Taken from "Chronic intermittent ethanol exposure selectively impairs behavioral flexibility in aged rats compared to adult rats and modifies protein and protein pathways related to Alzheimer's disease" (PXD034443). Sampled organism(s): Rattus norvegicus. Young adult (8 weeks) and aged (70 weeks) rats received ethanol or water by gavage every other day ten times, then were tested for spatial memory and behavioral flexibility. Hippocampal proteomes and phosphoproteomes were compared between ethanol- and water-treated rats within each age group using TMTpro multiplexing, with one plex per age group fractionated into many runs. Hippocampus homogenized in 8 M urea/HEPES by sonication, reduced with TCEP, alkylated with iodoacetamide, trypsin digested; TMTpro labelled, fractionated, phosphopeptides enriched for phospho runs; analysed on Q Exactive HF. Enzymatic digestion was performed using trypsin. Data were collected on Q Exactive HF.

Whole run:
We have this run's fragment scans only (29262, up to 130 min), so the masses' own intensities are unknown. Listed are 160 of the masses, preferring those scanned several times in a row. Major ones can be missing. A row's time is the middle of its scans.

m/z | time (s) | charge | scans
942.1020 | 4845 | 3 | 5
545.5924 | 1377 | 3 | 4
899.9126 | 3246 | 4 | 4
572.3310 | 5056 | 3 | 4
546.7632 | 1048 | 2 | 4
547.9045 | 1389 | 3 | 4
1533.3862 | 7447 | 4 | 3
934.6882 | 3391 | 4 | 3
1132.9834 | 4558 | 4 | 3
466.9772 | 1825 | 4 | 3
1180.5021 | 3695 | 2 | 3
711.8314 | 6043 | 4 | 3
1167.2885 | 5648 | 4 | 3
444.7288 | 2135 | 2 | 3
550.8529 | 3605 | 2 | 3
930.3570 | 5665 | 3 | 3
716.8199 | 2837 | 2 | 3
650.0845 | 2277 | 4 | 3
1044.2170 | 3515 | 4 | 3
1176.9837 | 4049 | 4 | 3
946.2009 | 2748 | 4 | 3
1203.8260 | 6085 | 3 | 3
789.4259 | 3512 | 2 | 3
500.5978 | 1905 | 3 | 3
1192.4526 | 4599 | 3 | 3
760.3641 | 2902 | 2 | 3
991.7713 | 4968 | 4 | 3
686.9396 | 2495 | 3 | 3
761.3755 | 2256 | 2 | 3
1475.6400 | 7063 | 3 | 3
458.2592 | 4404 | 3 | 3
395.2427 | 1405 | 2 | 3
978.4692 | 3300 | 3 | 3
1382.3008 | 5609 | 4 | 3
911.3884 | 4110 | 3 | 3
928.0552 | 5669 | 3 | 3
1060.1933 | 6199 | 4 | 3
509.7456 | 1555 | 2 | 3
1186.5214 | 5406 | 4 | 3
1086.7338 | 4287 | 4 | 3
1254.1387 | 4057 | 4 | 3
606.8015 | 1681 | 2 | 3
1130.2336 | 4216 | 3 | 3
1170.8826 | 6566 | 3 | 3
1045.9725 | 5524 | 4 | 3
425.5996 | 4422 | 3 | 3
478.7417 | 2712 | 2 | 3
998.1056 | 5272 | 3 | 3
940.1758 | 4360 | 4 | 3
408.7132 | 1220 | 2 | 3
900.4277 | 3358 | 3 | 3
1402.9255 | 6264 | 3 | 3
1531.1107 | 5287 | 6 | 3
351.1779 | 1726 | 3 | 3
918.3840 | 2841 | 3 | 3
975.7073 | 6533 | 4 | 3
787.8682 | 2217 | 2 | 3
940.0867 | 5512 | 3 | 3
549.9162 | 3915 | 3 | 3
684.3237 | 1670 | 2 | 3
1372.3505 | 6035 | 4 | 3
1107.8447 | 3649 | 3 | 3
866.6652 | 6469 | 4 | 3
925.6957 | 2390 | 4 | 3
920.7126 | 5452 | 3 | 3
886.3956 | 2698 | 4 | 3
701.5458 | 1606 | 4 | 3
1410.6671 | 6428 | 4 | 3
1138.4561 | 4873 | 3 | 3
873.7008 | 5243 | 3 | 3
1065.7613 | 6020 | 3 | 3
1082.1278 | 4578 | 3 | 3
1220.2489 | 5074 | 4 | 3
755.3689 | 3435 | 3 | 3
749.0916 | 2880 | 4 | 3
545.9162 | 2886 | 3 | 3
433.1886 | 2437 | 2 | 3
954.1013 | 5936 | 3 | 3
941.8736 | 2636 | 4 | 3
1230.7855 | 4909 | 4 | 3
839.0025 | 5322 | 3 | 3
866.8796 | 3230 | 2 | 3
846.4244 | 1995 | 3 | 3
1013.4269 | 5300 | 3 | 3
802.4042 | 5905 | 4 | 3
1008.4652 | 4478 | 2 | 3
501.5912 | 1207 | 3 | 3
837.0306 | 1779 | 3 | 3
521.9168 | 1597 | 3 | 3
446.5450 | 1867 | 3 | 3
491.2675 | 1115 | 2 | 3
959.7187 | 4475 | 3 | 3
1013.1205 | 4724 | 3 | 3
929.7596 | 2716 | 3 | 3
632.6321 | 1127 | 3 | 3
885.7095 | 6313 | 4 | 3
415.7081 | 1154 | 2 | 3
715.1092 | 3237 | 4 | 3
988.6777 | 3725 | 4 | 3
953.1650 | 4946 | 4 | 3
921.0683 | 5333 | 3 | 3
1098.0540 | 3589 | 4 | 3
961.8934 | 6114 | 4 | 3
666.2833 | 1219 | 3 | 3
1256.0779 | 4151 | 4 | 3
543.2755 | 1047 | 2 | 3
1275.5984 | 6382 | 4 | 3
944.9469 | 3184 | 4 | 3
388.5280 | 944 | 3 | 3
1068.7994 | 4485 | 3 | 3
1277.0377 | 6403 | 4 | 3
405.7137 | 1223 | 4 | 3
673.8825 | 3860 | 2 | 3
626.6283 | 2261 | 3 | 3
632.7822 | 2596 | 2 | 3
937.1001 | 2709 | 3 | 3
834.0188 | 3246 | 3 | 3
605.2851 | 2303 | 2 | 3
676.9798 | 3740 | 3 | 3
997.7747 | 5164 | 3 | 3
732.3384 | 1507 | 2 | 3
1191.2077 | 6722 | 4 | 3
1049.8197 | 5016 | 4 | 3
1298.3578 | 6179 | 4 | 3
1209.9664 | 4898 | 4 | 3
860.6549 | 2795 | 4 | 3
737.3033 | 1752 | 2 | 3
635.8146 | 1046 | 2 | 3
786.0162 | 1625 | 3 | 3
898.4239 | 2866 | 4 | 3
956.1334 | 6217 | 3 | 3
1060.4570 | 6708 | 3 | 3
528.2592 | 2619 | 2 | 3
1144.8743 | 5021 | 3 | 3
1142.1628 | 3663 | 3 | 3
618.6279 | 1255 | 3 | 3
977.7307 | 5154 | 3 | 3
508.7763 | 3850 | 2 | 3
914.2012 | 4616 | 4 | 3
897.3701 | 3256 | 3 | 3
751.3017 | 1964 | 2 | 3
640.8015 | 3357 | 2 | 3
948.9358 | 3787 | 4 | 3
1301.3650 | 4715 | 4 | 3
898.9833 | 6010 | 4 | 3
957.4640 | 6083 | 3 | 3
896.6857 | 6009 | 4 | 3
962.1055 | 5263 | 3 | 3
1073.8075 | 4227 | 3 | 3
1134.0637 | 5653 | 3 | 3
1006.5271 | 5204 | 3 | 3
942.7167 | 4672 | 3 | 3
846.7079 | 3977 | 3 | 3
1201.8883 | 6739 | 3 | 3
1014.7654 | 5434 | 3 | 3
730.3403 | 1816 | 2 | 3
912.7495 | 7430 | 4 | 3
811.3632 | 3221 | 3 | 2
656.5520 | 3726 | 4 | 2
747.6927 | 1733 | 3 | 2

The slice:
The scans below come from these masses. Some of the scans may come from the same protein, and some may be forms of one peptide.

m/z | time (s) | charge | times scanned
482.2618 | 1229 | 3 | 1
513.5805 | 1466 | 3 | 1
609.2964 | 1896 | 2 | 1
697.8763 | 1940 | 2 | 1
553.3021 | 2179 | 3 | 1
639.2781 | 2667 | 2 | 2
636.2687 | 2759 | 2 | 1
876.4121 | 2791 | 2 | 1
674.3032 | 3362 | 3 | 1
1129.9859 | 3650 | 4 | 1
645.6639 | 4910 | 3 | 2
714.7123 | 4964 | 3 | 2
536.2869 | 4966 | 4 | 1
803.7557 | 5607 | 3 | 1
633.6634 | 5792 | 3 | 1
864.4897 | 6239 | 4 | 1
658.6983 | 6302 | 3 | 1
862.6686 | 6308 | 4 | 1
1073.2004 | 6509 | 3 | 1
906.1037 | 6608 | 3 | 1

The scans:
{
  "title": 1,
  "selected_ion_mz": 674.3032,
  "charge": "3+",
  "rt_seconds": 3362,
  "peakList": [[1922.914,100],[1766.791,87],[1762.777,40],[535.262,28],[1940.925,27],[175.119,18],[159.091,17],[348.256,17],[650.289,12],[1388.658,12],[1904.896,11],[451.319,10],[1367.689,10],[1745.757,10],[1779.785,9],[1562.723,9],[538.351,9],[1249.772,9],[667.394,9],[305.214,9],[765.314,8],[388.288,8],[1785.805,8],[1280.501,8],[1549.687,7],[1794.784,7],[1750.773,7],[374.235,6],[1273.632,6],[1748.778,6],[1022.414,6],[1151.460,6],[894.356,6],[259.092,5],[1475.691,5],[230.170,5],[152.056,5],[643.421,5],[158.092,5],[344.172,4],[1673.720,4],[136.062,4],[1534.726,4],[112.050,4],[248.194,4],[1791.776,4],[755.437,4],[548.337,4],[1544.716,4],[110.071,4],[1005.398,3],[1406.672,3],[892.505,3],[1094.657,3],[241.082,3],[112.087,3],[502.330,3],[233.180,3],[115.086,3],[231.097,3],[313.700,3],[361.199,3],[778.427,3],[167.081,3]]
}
Suggested sequence: (tmtpro)-S(ph)LREEQEDDSSWR
Probability correct: 0.99
Peaks accounted for: 175.119 (y1 +R), 361.199 (y2 +W), 535.262 (y4 +SS), 650.289 (y5 +D), 765.314 (y6 +D), 894.356 (y7 +E), 1022.414 (y8 +Q), 1151.460 (y9 +E), 1280.501 (y10 +E), 1549.687 (y12 +LR), 158.092 (y1-17), 344.172 (y2-17), 1005.398 (y8-17), 643.421 (b3-98), 1273.632 (b8-98), 1388.658 (b9-98), 1475.691 (b10-98), 1562.723 (b11-98), 112.087 (Imm-R-17), 159.091 (Imm-W), 305.214 (whole tag)

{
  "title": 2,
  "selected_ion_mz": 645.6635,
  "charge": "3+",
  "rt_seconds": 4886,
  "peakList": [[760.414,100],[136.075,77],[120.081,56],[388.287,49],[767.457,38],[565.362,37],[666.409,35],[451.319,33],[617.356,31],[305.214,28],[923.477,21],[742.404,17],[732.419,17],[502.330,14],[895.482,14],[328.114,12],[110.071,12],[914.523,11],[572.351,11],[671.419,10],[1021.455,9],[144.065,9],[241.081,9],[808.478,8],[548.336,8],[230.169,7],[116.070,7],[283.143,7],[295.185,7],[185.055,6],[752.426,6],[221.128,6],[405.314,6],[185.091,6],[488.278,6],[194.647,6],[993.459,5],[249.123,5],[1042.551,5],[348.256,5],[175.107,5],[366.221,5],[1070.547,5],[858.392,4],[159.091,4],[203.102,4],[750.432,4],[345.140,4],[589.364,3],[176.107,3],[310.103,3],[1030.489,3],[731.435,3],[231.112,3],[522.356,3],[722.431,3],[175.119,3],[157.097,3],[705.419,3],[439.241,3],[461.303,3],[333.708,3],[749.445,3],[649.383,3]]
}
Suggested sequence: (ac)-TDS(ph)K(tmtpro)YFTTNK(tmtpro)
Probability correct: 0.90
Also possible: (ac)-T(ph)DSK(tmtpro)YFTTNK(tmtpro) - 0.10
The doubt is over which residue is modified.
Fragments explained for the first candidate: 451.319 (y1 +K(tmtpro)), 565.362 (y2 +N), 666.409 (y3 +T), 333.708 (y3^2), 767.457 (y4 +T), 914.523 (y5 +F), 144.065 (b1 +(ac)-T), 858.392 (b4 +DS(ph)K(tmtpro)), 1021.455 (b5 +Y), 548.336 (y2-17), 649.383 (y3-17), 749.445 (y4-18), 750.432 (y4-17), 241.081 (b2-18), 328.114 (b3-98), 760.414 (b4-98), 923.477 (b5-98), 1070.547 (b6-98), 116.070 (a1), 993.459 (a5), 175.107 (internal TT-28), 185.091 (internal TT-18), 203.102 (internal TT), 221.128 (internal FT-28), 231.112 (internal FT-18), 249.123 (internal FT), 120.081 (Imm-F), 136.075 (Imm-Y), 305.214 (whole tag)

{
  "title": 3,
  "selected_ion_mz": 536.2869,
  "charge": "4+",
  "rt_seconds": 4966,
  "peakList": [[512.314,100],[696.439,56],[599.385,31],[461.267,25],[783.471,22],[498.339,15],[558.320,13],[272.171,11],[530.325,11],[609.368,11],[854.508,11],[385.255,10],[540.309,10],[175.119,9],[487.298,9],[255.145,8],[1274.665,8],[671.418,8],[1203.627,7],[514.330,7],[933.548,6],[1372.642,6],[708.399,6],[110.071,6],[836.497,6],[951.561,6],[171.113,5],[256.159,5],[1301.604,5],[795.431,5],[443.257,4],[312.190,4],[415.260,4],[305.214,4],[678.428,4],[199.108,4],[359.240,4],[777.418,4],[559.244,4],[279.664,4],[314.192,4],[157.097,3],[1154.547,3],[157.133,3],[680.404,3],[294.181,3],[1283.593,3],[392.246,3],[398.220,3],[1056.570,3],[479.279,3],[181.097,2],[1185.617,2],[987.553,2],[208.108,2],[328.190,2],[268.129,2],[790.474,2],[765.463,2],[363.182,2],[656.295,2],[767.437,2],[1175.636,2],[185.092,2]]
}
Suggested sequence: (tmtpro)-LRTDS(ph)QSEAVAIQAIR
Probability correct: 0.80
Also possible: (tmtpro)-LRTDSQS(ph)EAVAIQAIR - 0.10
The doubt is over which residue is modified.
Fragments explained for the first candidate: 175.119 (y1 +R), 359.240 (y3 +AI), 487.298 (y4 +Q), 671.418 (y6 +AI), 790.474 (b4), 1301.604 (b8), 1372.642 (b9 +A), 987.553 (b6-98), 1154.547 (b7-18), 1203.627 (b8-98), 1283.593 (b8-18), 1274.665 (b9-98), 305.214 (whole tag)

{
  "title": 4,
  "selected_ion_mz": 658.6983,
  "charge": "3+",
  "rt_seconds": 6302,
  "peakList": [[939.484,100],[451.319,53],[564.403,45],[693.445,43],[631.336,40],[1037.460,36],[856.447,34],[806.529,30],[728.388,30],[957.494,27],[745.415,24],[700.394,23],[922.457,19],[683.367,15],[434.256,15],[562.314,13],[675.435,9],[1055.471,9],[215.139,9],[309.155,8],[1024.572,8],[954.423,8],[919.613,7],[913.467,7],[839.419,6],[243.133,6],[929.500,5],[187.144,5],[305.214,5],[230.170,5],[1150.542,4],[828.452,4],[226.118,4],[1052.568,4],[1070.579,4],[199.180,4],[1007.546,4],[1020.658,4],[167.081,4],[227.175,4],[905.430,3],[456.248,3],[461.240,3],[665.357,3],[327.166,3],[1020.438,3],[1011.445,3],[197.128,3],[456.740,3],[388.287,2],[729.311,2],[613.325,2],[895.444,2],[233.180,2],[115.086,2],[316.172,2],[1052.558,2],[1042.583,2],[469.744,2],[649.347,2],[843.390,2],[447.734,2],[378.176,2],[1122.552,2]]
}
Suggested sequence: (tmtpro)-EQS(ph)PQTLLELK(tmtpro)
Probability correct: 0.99
Peaks accounted for: 451.319 (y1 +K(tmtpro)), 564.403 (y2 +L), 693.445 (y3 +E), 806.529 (y4 +L), 919.613 (y5 +L), 1020.658 (y6 +T), 434.256 (b1 +(tmtpro)-E), 562.314 (b2 +Q), 729.311 (b3 +S(ph)), 954.423 (b5 +PQ), 1055.471 (b6 +T), 675.435 (y3-18), 631.336 (b3-98), 728.388 (b4-98), 856.447 (b5-98), 957.494 (b6-98), 1037.460 (b6-18), 1070.579 (b7-98), 1150.542 (b7-18), 187.144 (internal TL-28), 197.128 (internal TL-18), 199.180 (internal LL-28), 215.139 (internal TL), 226.118 (internal PQ), 227.175 (internal LL), 243.133 (internal LE), 309.155 (internal PQT-18), 327.166 (internal PQT), 305.214 (whole tag)

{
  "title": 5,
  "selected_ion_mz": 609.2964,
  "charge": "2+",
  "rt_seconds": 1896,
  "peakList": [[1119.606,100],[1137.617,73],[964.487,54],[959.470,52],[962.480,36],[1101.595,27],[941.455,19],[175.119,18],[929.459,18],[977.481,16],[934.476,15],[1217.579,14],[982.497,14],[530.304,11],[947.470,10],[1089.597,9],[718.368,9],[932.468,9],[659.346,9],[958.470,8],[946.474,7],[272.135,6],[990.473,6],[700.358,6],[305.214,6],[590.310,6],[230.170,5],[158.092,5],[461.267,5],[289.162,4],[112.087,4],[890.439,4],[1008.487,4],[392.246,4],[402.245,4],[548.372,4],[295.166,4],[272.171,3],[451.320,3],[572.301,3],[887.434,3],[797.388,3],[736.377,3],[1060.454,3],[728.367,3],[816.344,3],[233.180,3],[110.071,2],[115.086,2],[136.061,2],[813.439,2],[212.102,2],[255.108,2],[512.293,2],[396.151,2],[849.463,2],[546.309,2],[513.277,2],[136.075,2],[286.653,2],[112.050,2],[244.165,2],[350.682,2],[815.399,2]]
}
Suggested sequence: (tmtpro)-SS(ph)EQLNR
Probability correct: 0.90
Peaks accounted for: 175.119 (y1 +R), 289.162 (y2 +N), 402.245 (y3 +L), 530.304 (y4 +Q), 659.346 (y5 +E), 392.246 (b1 +(tmtpro)-S), 816.344 (b4 +S(ph)EQ), 158.092 (y1-17), 272.135 (y2-17), 512.293 (y4-18), 513.277 (y4-17), 728.367 (y6-98), 461.267 (b2-98), 590.310 (b3-98), 718.368 (b4-98), 1217.579 (prec), 112.087 (Imm-R-17), 305.214 (whole tag)

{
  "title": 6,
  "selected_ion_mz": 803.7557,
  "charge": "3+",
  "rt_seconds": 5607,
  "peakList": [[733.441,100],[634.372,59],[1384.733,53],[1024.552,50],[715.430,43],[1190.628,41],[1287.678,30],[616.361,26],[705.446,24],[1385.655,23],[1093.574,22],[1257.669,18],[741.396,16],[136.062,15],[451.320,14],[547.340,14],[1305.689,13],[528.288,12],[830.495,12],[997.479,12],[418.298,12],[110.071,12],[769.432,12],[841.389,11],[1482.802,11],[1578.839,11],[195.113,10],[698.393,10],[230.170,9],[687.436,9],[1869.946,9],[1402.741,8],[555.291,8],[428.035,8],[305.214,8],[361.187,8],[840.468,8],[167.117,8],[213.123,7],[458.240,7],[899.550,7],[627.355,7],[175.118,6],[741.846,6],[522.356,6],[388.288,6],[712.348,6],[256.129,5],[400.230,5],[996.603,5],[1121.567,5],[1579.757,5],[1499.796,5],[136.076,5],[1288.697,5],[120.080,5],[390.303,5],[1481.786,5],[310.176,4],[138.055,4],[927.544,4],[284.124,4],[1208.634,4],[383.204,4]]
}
Suggested sequence: (tmtpro)-LESVPPPPPS(ph)PSAAAVGAPGAR
Probability correct: 0.98
Peaks accounted for: 175.118 (y1 +R), 400.230 (y4 +PGA), 528.288 (y6 +GA), 627.355 (y7 +V), 698.393 (y8 +A), 769.432 (y9 +A), 840.468 (y10 +A), 1024.552 (y12 +PS), 1385.655 (y15 +PPS(ph)), 1579.757 (y17 +PP), 418.298 (b1 +(tmtpro)-L), 547.340 (b2 +E), 634.372 (b3 +S), 733.441 (b4 +V), 830.495 (b5 +P), 927.544 (b6 +P), 383.204 (y4-17), 1093.574 (y13-98), 1190.628 (y14-98), 1287.678 (y15-98), 1384.733 (y16-98), 1481.786 (y17-98), 741.396 (y17-98^2), 1578.839 (y18-98), 616.361 (b3-18), 715.430 (b4-18), 390.303 (a1), 705.446 (a4), 899.550 (a6), 167.117 (internal PP-28), 195.113 (internal PP), 256.129 (internal PSA), 305.214 (whole tag)

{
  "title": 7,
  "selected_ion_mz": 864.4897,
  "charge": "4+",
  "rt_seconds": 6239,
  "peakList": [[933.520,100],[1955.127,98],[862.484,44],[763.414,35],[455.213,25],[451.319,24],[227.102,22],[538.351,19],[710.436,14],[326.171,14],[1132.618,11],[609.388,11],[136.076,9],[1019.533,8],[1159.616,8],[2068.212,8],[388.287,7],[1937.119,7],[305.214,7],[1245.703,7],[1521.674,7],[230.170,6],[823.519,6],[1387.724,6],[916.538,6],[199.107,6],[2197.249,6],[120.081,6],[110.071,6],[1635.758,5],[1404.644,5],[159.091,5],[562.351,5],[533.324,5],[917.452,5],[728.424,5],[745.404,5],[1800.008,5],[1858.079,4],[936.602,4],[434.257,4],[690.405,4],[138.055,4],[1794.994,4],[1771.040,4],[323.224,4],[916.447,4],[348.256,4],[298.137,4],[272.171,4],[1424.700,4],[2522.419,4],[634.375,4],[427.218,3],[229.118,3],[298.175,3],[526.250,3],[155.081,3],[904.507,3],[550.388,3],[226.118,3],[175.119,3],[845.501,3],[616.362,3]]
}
Suggested sequence: (tmtpro)-EVTEVAPEVEIPSSAK(tmtpro)EDLLTASK(tmtpro)
Probability correct: 0.99
Peaks accounted for: 451.319 (y1 +K(tmtpro)), 538.351 (y2 +S), 609.388 (y3 +A), 710.436 (y4 +T), 823.519 (y5 +L), 936.602 (y6 +L), 1771.040 (y11), 1858.079 (y12 +S), 1955.127 (y13 +P), 2068.212 (y14 +I), 2197.249 (y15 +E), 2522.419 (y18 +PEV), 434.257 (b1 +(tmtpro)-E), 533.324 (b2 +V), 634.375 (b3 +T), 763.414 (b4 +E), 862.484 (b5 +V), 933.520 (b6 +A), 1159.616 (b8 +PE), 1387.724 (b10 +VE), 1937.119 (y13-18), 616.362 (b3-18), 745.404 (b4-18), 199.107 (internal PE-28), 227.102 (internal PE), 229.118 (internal EV), 298.137 (internal APE), 298.175 (internal IPS), 326.171 (internal PEV), 427.218 (internal EIPS), 455.213 (internal PEVE), 562.351 (internal K(tmtpro)E), 904.507 (internal PSSAK(tmtpro)E), 305.214 (whole tag)

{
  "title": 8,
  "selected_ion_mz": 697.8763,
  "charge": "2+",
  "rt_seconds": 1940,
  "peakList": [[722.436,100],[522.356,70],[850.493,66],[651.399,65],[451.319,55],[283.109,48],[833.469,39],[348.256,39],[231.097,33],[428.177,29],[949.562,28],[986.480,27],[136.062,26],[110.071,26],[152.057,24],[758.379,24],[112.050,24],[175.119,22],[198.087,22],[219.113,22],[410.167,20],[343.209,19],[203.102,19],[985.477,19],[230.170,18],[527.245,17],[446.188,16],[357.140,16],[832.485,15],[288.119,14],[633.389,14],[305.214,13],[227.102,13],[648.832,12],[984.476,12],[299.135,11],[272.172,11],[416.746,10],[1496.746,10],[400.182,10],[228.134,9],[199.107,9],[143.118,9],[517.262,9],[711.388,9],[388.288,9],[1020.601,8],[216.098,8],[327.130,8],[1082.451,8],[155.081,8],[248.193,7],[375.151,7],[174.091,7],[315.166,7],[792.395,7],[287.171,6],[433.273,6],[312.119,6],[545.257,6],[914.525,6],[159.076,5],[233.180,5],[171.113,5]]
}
Suggested sequence: TEGSAVQAEAK(tmtpro)
Probability correct: 0.99
Peaks accounted for: 451.319 (y1 +K(tmtpro)), 522.356 (y2 +A), 651.399 (y3 +E), 722.436 (y4 +A), 850.493 (y5 +Q), 949.562 (y6 +V), 1020.601 (y7 +A), 231.097 (b2 +TE), 288.119 (b3 +G), 375.151 (b4 +S), 446.188 (b5 +A), 545.257 (b6 +V), 633.389 (y3-18), 832.485 (y5-18), 833.469 (y5-17), 416.746 (y5-18^2), 357.140 (b4-18), 428.177 (b5-18), 527.245 (b6-18), 203.102 (a2), 517.262 (a6), 143.118 (internal AV-28), 159.076 (internal SA), 171.113 (internal AV), 198.087 (internal GSA-18), 216.098 (internal GSA), 228.134 (internal VQ), 315.166 (internal GSAV), 400.182 (internal QAEA), 305.214 (whole tag)

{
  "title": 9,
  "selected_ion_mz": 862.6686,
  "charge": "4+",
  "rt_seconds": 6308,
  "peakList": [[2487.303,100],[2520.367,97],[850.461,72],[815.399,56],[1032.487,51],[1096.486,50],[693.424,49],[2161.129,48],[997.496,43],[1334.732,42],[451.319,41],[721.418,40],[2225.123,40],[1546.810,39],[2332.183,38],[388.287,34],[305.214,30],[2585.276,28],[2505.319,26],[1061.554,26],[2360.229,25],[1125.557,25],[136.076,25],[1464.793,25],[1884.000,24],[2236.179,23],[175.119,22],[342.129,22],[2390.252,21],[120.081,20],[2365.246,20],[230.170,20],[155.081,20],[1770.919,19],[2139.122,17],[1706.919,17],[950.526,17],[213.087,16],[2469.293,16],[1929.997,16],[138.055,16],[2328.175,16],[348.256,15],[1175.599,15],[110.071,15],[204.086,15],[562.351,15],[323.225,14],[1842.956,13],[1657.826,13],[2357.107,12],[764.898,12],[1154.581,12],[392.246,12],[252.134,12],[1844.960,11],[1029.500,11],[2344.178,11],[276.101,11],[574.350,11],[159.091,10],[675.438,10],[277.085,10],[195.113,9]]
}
Suggested sequence: (tmtpro)-SLS(ph)FEM(ox)QPDELLEK(tmtpro)PMSPM(ox)QYAR
Probability correct: 0.70
Also possible: (tmtpro)-SLS(ph)FEM(ox)QPDELLEK(tmtpro)PM(ox)SPMQYAR - 0.30
The doubt is over which residue is modified.
Fragments explained for the first candidate: 175.119 (y1 +R), 1096.486 (y9), 764.898 (y10^2 +K(tmtpro)), 1657.826 (y11 +E), 1770.919 (y12 +L), 1884.000 (y13 +L), 2225.123 (y16 +PDE), 392.246 (b1 +(tmtpro)-S), 1032.487 (y9-64), 1464.793 (y10-64), 1706.919 (y12-64), 2161.129 (y16-64), 574.350 (b3-98), 721.418 (b4-98), 850.461 (b5-98), 997.496 (b6-98), 1125.557 (b7-98), 342.129 (internal PDE), 675.438 (internal LEK(tmtpro)), 120.081 (Imm-F), 136.076 (Imm-Y), 305.214 (whole tag)

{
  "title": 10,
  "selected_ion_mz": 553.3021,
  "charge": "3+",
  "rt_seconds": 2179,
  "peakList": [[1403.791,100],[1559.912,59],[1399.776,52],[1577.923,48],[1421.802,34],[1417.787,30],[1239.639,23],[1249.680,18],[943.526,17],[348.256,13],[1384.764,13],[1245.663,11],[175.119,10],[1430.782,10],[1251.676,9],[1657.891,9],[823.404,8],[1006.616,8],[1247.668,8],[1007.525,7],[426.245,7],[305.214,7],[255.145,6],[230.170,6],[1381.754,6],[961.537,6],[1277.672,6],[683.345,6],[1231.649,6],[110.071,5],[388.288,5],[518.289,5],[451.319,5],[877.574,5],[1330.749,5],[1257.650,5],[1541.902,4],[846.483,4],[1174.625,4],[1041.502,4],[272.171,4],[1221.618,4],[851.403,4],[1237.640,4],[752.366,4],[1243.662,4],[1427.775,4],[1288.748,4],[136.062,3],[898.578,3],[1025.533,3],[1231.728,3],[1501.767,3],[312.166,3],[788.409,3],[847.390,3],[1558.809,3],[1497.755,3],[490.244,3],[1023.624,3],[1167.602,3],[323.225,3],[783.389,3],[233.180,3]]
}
Suggested sequence: (tmtpro)-K(tmtpro)AS(ph)EPAGGPR
Probability correct: 0.90
Peaks accounted for: 175.119 (y1 +R), 272.171 (y2 +P), 683.345 (y7), 255.145 (y2-17), 312.166 (y3-17), 752.366 (y8-98), 823.404 (y9-98), 877.574 (b3-98), 1006.616 (b4-98), 1231.728 (b7-98), 1288.748 (b8-98), 1657.891 (prec), 305.214 (whole tag)

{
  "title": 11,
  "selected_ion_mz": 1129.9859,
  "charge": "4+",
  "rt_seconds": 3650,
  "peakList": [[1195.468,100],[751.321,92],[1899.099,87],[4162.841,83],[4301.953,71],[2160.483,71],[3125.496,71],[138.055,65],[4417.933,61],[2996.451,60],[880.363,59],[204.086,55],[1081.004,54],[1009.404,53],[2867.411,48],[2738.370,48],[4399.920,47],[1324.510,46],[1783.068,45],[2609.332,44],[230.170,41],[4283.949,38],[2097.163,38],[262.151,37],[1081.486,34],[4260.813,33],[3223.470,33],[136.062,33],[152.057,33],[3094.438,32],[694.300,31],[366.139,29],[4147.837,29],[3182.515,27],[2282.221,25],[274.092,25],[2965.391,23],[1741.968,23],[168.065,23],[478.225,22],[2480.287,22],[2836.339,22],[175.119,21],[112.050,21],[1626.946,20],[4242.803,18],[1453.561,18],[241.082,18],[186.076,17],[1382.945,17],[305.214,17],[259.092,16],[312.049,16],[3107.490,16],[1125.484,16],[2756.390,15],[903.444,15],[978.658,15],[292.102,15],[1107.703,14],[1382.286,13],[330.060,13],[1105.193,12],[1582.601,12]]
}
Suggested sequence: (tmtpro)-QK(tmtpro)IEK(tmtpro)EDDS(ph)EGEES(ph)EEEEEGEEEGSESESR
Probability correct: 0.99
Peaks accounted for: 175.119 (y1 +R), 262.151 (y2 +S), 478.225 (y4 +SE), 694.300 (y6 +SE), 751.321 (y7 +G), 880.363 (y8 +E), 1009.404 (y9 +E), 1195.468 (y11 +GE), 1324.510 (y12 +E), 1453.561 (y13 +E), 1582.601 (y14 +E), 978.658 (b3 +(tmtpro)-QK(tmtpro)I), 1107.703 (b4 +E), 1899.099 (b8), 2097.163 (b10-98), 1125.484 (prec-18^4), 305.214 (whole tag)

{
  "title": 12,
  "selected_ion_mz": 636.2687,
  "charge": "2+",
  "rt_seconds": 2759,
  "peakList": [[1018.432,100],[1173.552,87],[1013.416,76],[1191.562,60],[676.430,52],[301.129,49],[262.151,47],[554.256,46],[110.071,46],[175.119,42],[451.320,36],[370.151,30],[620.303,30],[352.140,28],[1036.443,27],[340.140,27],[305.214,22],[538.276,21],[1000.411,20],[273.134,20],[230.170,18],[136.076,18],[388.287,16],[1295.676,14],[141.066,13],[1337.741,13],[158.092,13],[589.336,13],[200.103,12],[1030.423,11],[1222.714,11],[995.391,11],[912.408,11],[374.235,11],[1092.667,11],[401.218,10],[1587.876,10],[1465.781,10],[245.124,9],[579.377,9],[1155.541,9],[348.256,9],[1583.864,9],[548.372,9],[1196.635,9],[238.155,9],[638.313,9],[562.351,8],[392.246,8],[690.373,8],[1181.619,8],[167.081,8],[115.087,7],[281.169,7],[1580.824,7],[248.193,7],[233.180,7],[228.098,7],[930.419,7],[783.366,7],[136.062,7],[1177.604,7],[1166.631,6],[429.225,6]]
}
Suggested sequence: (tmtpro)-S(ph)MDYESR
Probability correct: 0.99
Peaks accounted for: 175.119 (y1 +R), 262.151 (y2 +S), 554.256 (y4 +YE), 158.092 (y1-17), 245.124 (y2-17), 620.303 (b3-98), 783.366 (b4-98), 912.408 (b5-98), 136.076 (Imm-Y), 305.214 (whole tag)

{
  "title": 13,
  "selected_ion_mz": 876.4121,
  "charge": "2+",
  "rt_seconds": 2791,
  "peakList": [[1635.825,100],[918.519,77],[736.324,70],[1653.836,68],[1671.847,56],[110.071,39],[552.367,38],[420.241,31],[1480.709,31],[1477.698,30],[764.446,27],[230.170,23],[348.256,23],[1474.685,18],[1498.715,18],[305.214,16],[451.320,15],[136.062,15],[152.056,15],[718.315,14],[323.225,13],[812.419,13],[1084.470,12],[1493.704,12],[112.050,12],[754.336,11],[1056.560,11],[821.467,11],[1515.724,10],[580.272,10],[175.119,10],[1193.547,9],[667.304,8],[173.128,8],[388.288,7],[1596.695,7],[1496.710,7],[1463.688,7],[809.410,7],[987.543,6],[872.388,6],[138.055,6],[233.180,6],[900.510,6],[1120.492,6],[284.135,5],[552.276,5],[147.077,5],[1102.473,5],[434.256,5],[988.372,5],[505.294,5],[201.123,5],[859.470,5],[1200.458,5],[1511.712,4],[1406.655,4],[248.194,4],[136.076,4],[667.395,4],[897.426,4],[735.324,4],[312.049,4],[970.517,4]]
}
Suggested sequence: (tmtpro)-DC(cam)SS(ph)PGPDTK(tmtpro)
Probability correct: 0.99
Peaks accounted for: 451.320 (y1 +K(tmtpro)), 552.367 (y2 +T), 667.395 (y3 +D), 764.446 (y4 +P), 821.467 (y5 +G), 918.519 (y6 +P), 420.241 (b1 +(tmtpro)-D), 580.272 (b2 +C(cam)), 667.304 (b3 +S), 988.372 (b6 +S(ph)PG), 1200.458 (b8 +PD), 900.510 (y6-18), 987.543 (y7-98), 736.324 (b4-98), 1102.473 (b8-98), 552.276 (a2), 305.214 (whole tag)

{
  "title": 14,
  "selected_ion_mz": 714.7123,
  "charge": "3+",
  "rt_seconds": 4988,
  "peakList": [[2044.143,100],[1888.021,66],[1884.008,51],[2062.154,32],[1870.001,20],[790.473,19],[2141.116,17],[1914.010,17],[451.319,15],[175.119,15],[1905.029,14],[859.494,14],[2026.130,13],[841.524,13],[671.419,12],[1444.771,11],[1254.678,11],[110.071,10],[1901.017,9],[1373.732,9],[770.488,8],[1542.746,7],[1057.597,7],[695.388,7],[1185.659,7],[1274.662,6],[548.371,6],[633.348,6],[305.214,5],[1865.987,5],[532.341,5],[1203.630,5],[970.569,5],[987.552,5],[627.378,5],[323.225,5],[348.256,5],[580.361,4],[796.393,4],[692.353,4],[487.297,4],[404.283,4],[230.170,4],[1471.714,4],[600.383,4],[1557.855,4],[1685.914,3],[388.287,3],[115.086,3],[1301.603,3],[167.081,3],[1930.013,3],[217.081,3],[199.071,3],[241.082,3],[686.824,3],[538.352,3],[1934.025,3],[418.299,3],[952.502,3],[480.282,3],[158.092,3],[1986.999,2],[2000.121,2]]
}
Suggested sequence: (tmtpro)-LRTDS(ph)QSEAVAIQAIR
Probability correct: 0.99
Peaks accounted for: 175.119 (y1 +R), 487.297 (y4 +QAI), 600.383 (y5 +I), 671.419 (y6 +A), 770.488 (y7 +V), 841.524 (y8 +A), 970.569 (y9 +E), 1057.597 (y10 +S), 1185.659 (y11 +Q), 418.299 (b1 +(tmtpro)-L), 790.473 (b4 +RTD), 1301.603 (b8), 686.824 (b9^2 +A), 1471.714 (b10 +V), 1542.746 (b11 +A), 158.092 (y1-17), 1254.678 (y12-98), 859.494 (b5-98), 987.552 (b6-98), 1203.630 (b8-98), 1274.662 (b9-98), 1373.732 (b10-98), 1444.771 (b11-98), 1557.855 (b12-98), 1685.914 (b13-98), 305.214 (whole tag)

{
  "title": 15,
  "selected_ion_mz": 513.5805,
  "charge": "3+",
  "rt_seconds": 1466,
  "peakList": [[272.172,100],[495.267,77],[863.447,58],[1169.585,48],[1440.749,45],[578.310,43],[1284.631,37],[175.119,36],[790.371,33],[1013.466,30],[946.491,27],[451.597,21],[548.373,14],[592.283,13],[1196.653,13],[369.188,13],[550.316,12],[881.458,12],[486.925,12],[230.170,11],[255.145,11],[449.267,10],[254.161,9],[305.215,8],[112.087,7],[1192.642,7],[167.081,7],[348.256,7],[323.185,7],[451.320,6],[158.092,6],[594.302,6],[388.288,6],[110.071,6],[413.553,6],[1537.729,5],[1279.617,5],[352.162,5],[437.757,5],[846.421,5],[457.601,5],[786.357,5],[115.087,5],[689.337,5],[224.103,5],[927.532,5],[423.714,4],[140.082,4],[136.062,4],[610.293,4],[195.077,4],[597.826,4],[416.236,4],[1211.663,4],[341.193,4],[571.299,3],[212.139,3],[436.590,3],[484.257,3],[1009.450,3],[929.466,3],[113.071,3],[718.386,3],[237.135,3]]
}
Suggested sequence: (tmtpro)-GSEPRDPGS(ph)PR
Probability correct: 0.99
Peaks accounted for: 175.119 (y1 +R), 272.172 (y2 +P), 449.267 (b2 +(tmtpro)-GS), 578.310 (b3 +E), 416.236 (b5^2 +PR), 946.491 (b6 +D), 158.092 (y1-17), 254.161 (y2-18), 255.145 (y2-17), 341.193 (y3-98), 495.267 (y5-98), 610.293 (y6-98), 863.447 (y8-98), 929.466 (b6-17), 1169.585 (b9-98), 550.316 (a3), 369.188 (internal PRD), 112.087 (Imm-R-17), 305.215 (whole tag)

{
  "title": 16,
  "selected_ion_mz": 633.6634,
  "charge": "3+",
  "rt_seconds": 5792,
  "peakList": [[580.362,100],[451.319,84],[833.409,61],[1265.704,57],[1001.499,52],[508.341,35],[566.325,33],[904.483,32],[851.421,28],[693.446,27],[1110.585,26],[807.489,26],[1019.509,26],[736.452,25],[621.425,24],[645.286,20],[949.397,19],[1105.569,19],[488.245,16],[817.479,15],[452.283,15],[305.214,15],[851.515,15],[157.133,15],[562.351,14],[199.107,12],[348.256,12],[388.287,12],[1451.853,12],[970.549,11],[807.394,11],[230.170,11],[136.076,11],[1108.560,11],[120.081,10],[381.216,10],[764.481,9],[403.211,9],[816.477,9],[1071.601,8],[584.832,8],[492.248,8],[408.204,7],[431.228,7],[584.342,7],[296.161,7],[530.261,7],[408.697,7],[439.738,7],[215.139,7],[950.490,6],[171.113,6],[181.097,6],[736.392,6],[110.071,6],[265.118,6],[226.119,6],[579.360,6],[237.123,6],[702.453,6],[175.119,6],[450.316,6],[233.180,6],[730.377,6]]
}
Suggested sequence: (tmtpro)-FNTS(ph)DVSAIEK(tmtpro)
Probability correct: 0.55
Also possible: (tmtpro)-FNT(ph)SDVSAIEK(tmtpro) - 0.40
The doubt is over which residue is modified.
Fragments explained for the first candidate: 451.319 (y1 +K(tmtpro)), 580.362 (y2 +E), 693.446 (y3 +I), 764.481 (y4 +A), 851.515 (y5 +S), 452.283 (b1 +(tmtpro)-F), 566.325 (b2 +N), 949.397 (b5 +TS(ph)D), 562.351 (y2-18), 736.392 (b4-98), 851.421 (b5-98), 950.490 (b6-98), 1108.560 (b8-98), 120.081 (Imm-F), 305.214 (whole tag)

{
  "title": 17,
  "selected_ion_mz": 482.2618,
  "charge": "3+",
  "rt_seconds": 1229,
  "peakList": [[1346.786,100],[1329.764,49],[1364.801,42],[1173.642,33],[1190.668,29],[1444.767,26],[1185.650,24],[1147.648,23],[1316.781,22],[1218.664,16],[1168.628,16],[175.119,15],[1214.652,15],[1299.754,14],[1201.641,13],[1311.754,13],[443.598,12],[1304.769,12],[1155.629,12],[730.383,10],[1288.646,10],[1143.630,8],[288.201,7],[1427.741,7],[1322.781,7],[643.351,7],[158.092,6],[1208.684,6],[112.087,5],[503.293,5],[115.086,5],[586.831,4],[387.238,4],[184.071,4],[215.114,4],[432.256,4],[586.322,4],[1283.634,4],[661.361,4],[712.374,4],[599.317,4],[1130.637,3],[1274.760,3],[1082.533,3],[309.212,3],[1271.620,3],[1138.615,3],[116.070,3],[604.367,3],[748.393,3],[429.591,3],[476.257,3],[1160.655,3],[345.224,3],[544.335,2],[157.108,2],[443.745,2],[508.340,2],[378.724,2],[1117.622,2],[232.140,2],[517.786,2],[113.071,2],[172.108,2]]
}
Suggested sequence: (tmtpro)-RRS(ph)SAASLGR
Probability correct: 0.65
Also possible: (tmtpro)-RRSS(ph)AASLGR - 0.20
The doubt is over which residue is modified.
Fragments explained for the first candidate: 175.119 (y1 +R), 232.140 (y2 +G), 345.224 (y3 +L), 432.256 (y4 +S), 503.293 (y5 +A), 661.361 (y7 +SA), 309.212 (b2^2 +(tmtpro)-RR), 157.108 (y1-18), 158.092 (y1-17), 215.114 (y2-17), 643.351 (y7-18), 730.383 (y8-98), 443.745 (y9-98^2), 387.238 (b4-98^2), 1082.533 (b7-18), 476.257 (prec-18^3), 1444.767 (prec), 112.087 (Imm-R-17)

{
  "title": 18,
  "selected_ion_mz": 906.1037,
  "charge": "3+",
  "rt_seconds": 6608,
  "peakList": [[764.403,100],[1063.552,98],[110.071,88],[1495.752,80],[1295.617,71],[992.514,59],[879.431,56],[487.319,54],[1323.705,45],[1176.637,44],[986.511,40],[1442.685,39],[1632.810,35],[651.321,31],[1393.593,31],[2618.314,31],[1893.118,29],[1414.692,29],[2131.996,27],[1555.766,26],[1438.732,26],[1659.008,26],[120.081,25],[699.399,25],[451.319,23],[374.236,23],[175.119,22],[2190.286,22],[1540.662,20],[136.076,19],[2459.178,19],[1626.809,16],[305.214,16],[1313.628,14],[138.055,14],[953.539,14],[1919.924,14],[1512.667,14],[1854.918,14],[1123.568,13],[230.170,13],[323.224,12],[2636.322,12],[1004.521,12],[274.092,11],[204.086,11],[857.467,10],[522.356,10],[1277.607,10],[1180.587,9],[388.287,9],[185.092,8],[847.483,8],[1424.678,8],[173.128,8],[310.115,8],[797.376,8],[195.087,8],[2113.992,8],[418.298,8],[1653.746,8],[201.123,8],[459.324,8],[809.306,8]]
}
Suggested sequence: (tmtpro)-S(ph)IPDGTEHGDFLALDLGGTNFR
Probability correct: 0.99
Peaks accounted for: 175.119 (y1 +R), 651.321 (y6), 764.403 (y7 +L), 879.431 (y8 +D), 992.514 (y9 +L), 1063.552 (y10 +A), 1176.637 (y11 +L), 1323.705 (y12 +F), 1438.732 (y13 +D), 1495.752 (y14 +G), 1632.810 (y15 +H), 1919.924 (y18 +GTE), 2131.996 (y20 +PD), 797.376 (b4), 1393.593 (b10), 1540.662 (b11 +F), 1653.746 (b12 +L), 2113.992 (y20-18), 487.319 (b2-98), 699.399 (b4-98), 857.467 (b6-98), 986.511 (b7-98), 1123.568 (b8-98), 1180.587 (b9-98), 1295.617 (b10-98), 1442.685 (b11-98), 1555.766 (b12-98), 1626.809 (b13-98), 1854.918 (b15-98), 1512.667 (a11), 195.087 (internal HG), 310.115 (internal HGD), 110.071 (Imm-H), 120.081 (Imm-F), 305.214 (whole tag)

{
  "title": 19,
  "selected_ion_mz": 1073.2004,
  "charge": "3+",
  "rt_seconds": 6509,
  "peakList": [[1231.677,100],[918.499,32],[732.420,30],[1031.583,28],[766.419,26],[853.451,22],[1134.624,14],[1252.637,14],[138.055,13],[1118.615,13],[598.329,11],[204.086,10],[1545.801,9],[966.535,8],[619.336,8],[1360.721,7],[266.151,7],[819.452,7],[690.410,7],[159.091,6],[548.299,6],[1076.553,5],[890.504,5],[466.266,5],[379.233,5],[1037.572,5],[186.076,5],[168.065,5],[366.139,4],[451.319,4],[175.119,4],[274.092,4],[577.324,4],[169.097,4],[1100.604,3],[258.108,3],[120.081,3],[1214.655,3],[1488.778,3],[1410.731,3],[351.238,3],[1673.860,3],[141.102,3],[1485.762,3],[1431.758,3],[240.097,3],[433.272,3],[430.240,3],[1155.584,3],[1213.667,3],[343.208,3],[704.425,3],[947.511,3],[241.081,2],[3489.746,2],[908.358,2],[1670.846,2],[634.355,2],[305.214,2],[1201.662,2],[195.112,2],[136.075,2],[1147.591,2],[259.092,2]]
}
Suggested sequence: (tmtpro)-QDALWISTS(ph)SAGAGGAEPPALSPAPASPAR
Probability correct: 0.40
Also possible: (tmtpro)-QDALWISTSS(ph)AGAGGAEPPALSPAPASPAR - 0.30; (tmtpro)-QDALWIST(ph)SSAGAGGAEPPALSPAPASPAR - 0.25
The doubt is over which residue is modified.
Fragments explained for the first candidate: 175.119 (y1 +R), 343.208 (y3 +PA), 430.240 (y4 +S), 598.329 (y6 +PA), 766.419 (y8 +PA), 853.451 (y9 +S), 966.535 (y10 +L), 1037.572 (y11 +A), 1134.624 (y12 +P), 1231.677 (y13 +P), 1360.721 (y14 +E), 1431.758 (y15 +A), 1488.778 (y16 +G), 1545.801 (y17 +G), 1673.860 (y19 +GA), 433.272 (b1 +(tmtpro)-Q), 548.299 (b2 +D), 619.336 (b3 +A), 732.420 (b4 +L), 918.499 (b5 +W), 1031.583 (b6 +I), 1118.615 (b7 +S), 1213.667 (y13-18), 1214.655 (y13-17), 1100.604 (b7-18), 1201.662 (b8-18), 704.425 (a4), 890.504 (a5), 141.102 (internal PA-28), 169.097 (internal PA), 195.112 (internal PP), 240.097 (internal GAE-18), 258.108 (internal GAE), 266.151 (internal PPA), 379.233 (internal PPAL), 466.266 (internal PPALS), 159.091 (Imm-W), 305.214 (whole tag)

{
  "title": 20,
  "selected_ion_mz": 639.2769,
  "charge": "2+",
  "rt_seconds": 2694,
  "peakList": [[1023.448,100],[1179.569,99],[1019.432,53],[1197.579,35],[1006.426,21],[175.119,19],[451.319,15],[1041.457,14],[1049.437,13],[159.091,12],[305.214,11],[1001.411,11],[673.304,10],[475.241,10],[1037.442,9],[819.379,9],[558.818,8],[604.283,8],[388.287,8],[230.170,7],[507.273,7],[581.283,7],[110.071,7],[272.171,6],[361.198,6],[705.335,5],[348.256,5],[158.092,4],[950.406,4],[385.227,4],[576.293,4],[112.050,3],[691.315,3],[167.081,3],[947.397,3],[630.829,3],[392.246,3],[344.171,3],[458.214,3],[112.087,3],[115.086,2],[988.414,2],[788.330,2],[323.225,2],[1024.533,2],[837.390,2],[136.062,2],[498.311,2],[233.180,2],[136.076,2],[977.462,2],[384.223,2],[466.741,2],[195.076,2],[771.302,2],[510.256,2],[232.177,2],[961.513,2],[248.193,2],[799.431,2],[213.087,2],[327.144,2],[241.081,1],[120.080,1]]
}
Suggested sequence: (tmtpro)-SDS(ph)ENWR
Probability correct: 0.99
Peaks accounted for: 175.119 (y1 +R), 361.198 (y2 +W), 475.241 (y3 +N), 604.283 (y4 +E), 392.246 (b1 +(tmtpro)-S), 507.273 (b2 +D), 158.092 (y1-17), 344.171 (y2-17), 458.214 (y3-17), 673.304 (y5-98), 788.330 (y6-98), 576.293 (b3-98), 705.335 (b4-98), 819.379 (b5-98), 112.087 (Imm-R-17), 159.091 (Imm-W), 305.214 (whole tag)

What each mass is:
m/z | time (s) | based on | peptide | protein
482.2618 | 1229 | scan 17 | (tmtpro)-RRS(ph)SAASLGR (site uncertain) | Agap2
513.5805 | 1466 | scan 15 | (tmtpro)-GSEPRDPGS(ph)PR | Agap2
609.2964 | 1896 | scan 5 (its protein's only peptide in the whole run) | (tmtpro)-SS(ph)EQLNR | Slc25a46 (rests on one peptide)
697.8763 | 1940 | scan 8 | TEGSAVQAEAK(tmtpro) | Agap2
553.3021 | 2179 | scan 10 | (tmtpro)-K(tmtpro)AS(ph)EPAGGPR | Atxn2l
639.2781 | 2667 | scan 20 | (tmtpro)-SDS(ph)ENWR | Gigyf1
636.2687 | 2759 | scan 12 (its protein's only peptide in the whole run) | (tmtpro)-S(ph)MDYESR | Peg3 (rests on one peptide)
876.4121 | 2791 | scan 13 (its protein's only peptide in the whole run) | (tmtpro)-DC(cam)SS(ph)PGPDTK(tmtpro) | Parg (rests on one peptide)
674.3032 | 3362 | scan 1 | (tmtpro)-S(ph)LREEQEDDSSWR | Gigyf1
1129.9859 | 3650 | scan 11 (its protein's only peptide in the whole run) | (tmtpro)-QK(tmtpro)IEK(tmtpro)EDDS(ph)EGEES(ph)EEEEEGEEEGSESESR | Smarca4 (rests on one peptide)
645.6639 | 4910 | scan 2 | (ac)-TDS(ph)K(tmtpro)YFTTNK(tmtpro) (site uncertain) | Ap2b1
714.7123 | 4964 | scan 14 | (tmtpro)-LRTDS(ph)QSEAVAIQAIR | Agap2
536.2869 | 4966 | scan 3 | (tmtpro)-LRTDS(ph)QSEAVAIQAIR (site uncertain) | Agap2
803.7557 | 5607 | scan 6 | (tmtpro)-LESVPPPPPS(ph)PSAAAVGAPGAR | Agap2
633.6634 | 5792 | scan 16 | (tmtpro)-FNTS(ph)DVSAIEK(tmtpro) (site uncertain) | Hk1
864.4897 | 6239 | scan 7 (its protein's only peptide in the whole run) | (tmtpro)-EVTEVAPEVEIPSSAK(tmtpro)EDLLTASK(tmtpro) | Map2 (rests on one peptide)
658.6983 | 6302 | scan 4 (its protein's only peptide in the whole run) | (tmtpro)-EQS(ph)PQTLLELK(tmtpro) | Ppp1r16b (rests on one peptide)
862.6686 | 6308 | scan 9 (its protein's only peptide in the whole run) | (tmtpro)-SLS(ph)FEM(ox)QPDELLEK(tmtpro)PMSPM(ox)QYAR (site uncertain) | Ivns1abp (rests on one peptide)
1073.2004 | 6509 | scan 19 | (tmtpro)-QDALWISTS(ph)SAGAGGAEPPALSPAPASPAR (site uncertain) | Agap2
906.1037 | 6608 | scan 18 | (tmtpro)-S(ph)IPDGTEHGDFLALDLGGTNFR | Hk1

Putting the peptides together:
- Scans 1 and 20: 2 peptides of GRB10 interacting GYF protein 1 (Gigyf1, A0ABK0LD97). These scans cover residues 239-258 of its 1088 residues.
- Scans 3, 6, 8, 14, 15, 17 and 19: 6 peptides of Arf-GAP with GTPase, ANK repeat and PH domain-containing protein 2 (Agap2, Q8CGU4). These scans cover residues 24-56, 73-102, 838-848, 917-932 and 1169-1178 of its 1186 residues.
- Scans 16 and 18: 2 peptides of Hexokinase-1 (Hk1, P05708). These scans cover residues 334-344 and 518-539 of its 918 residues.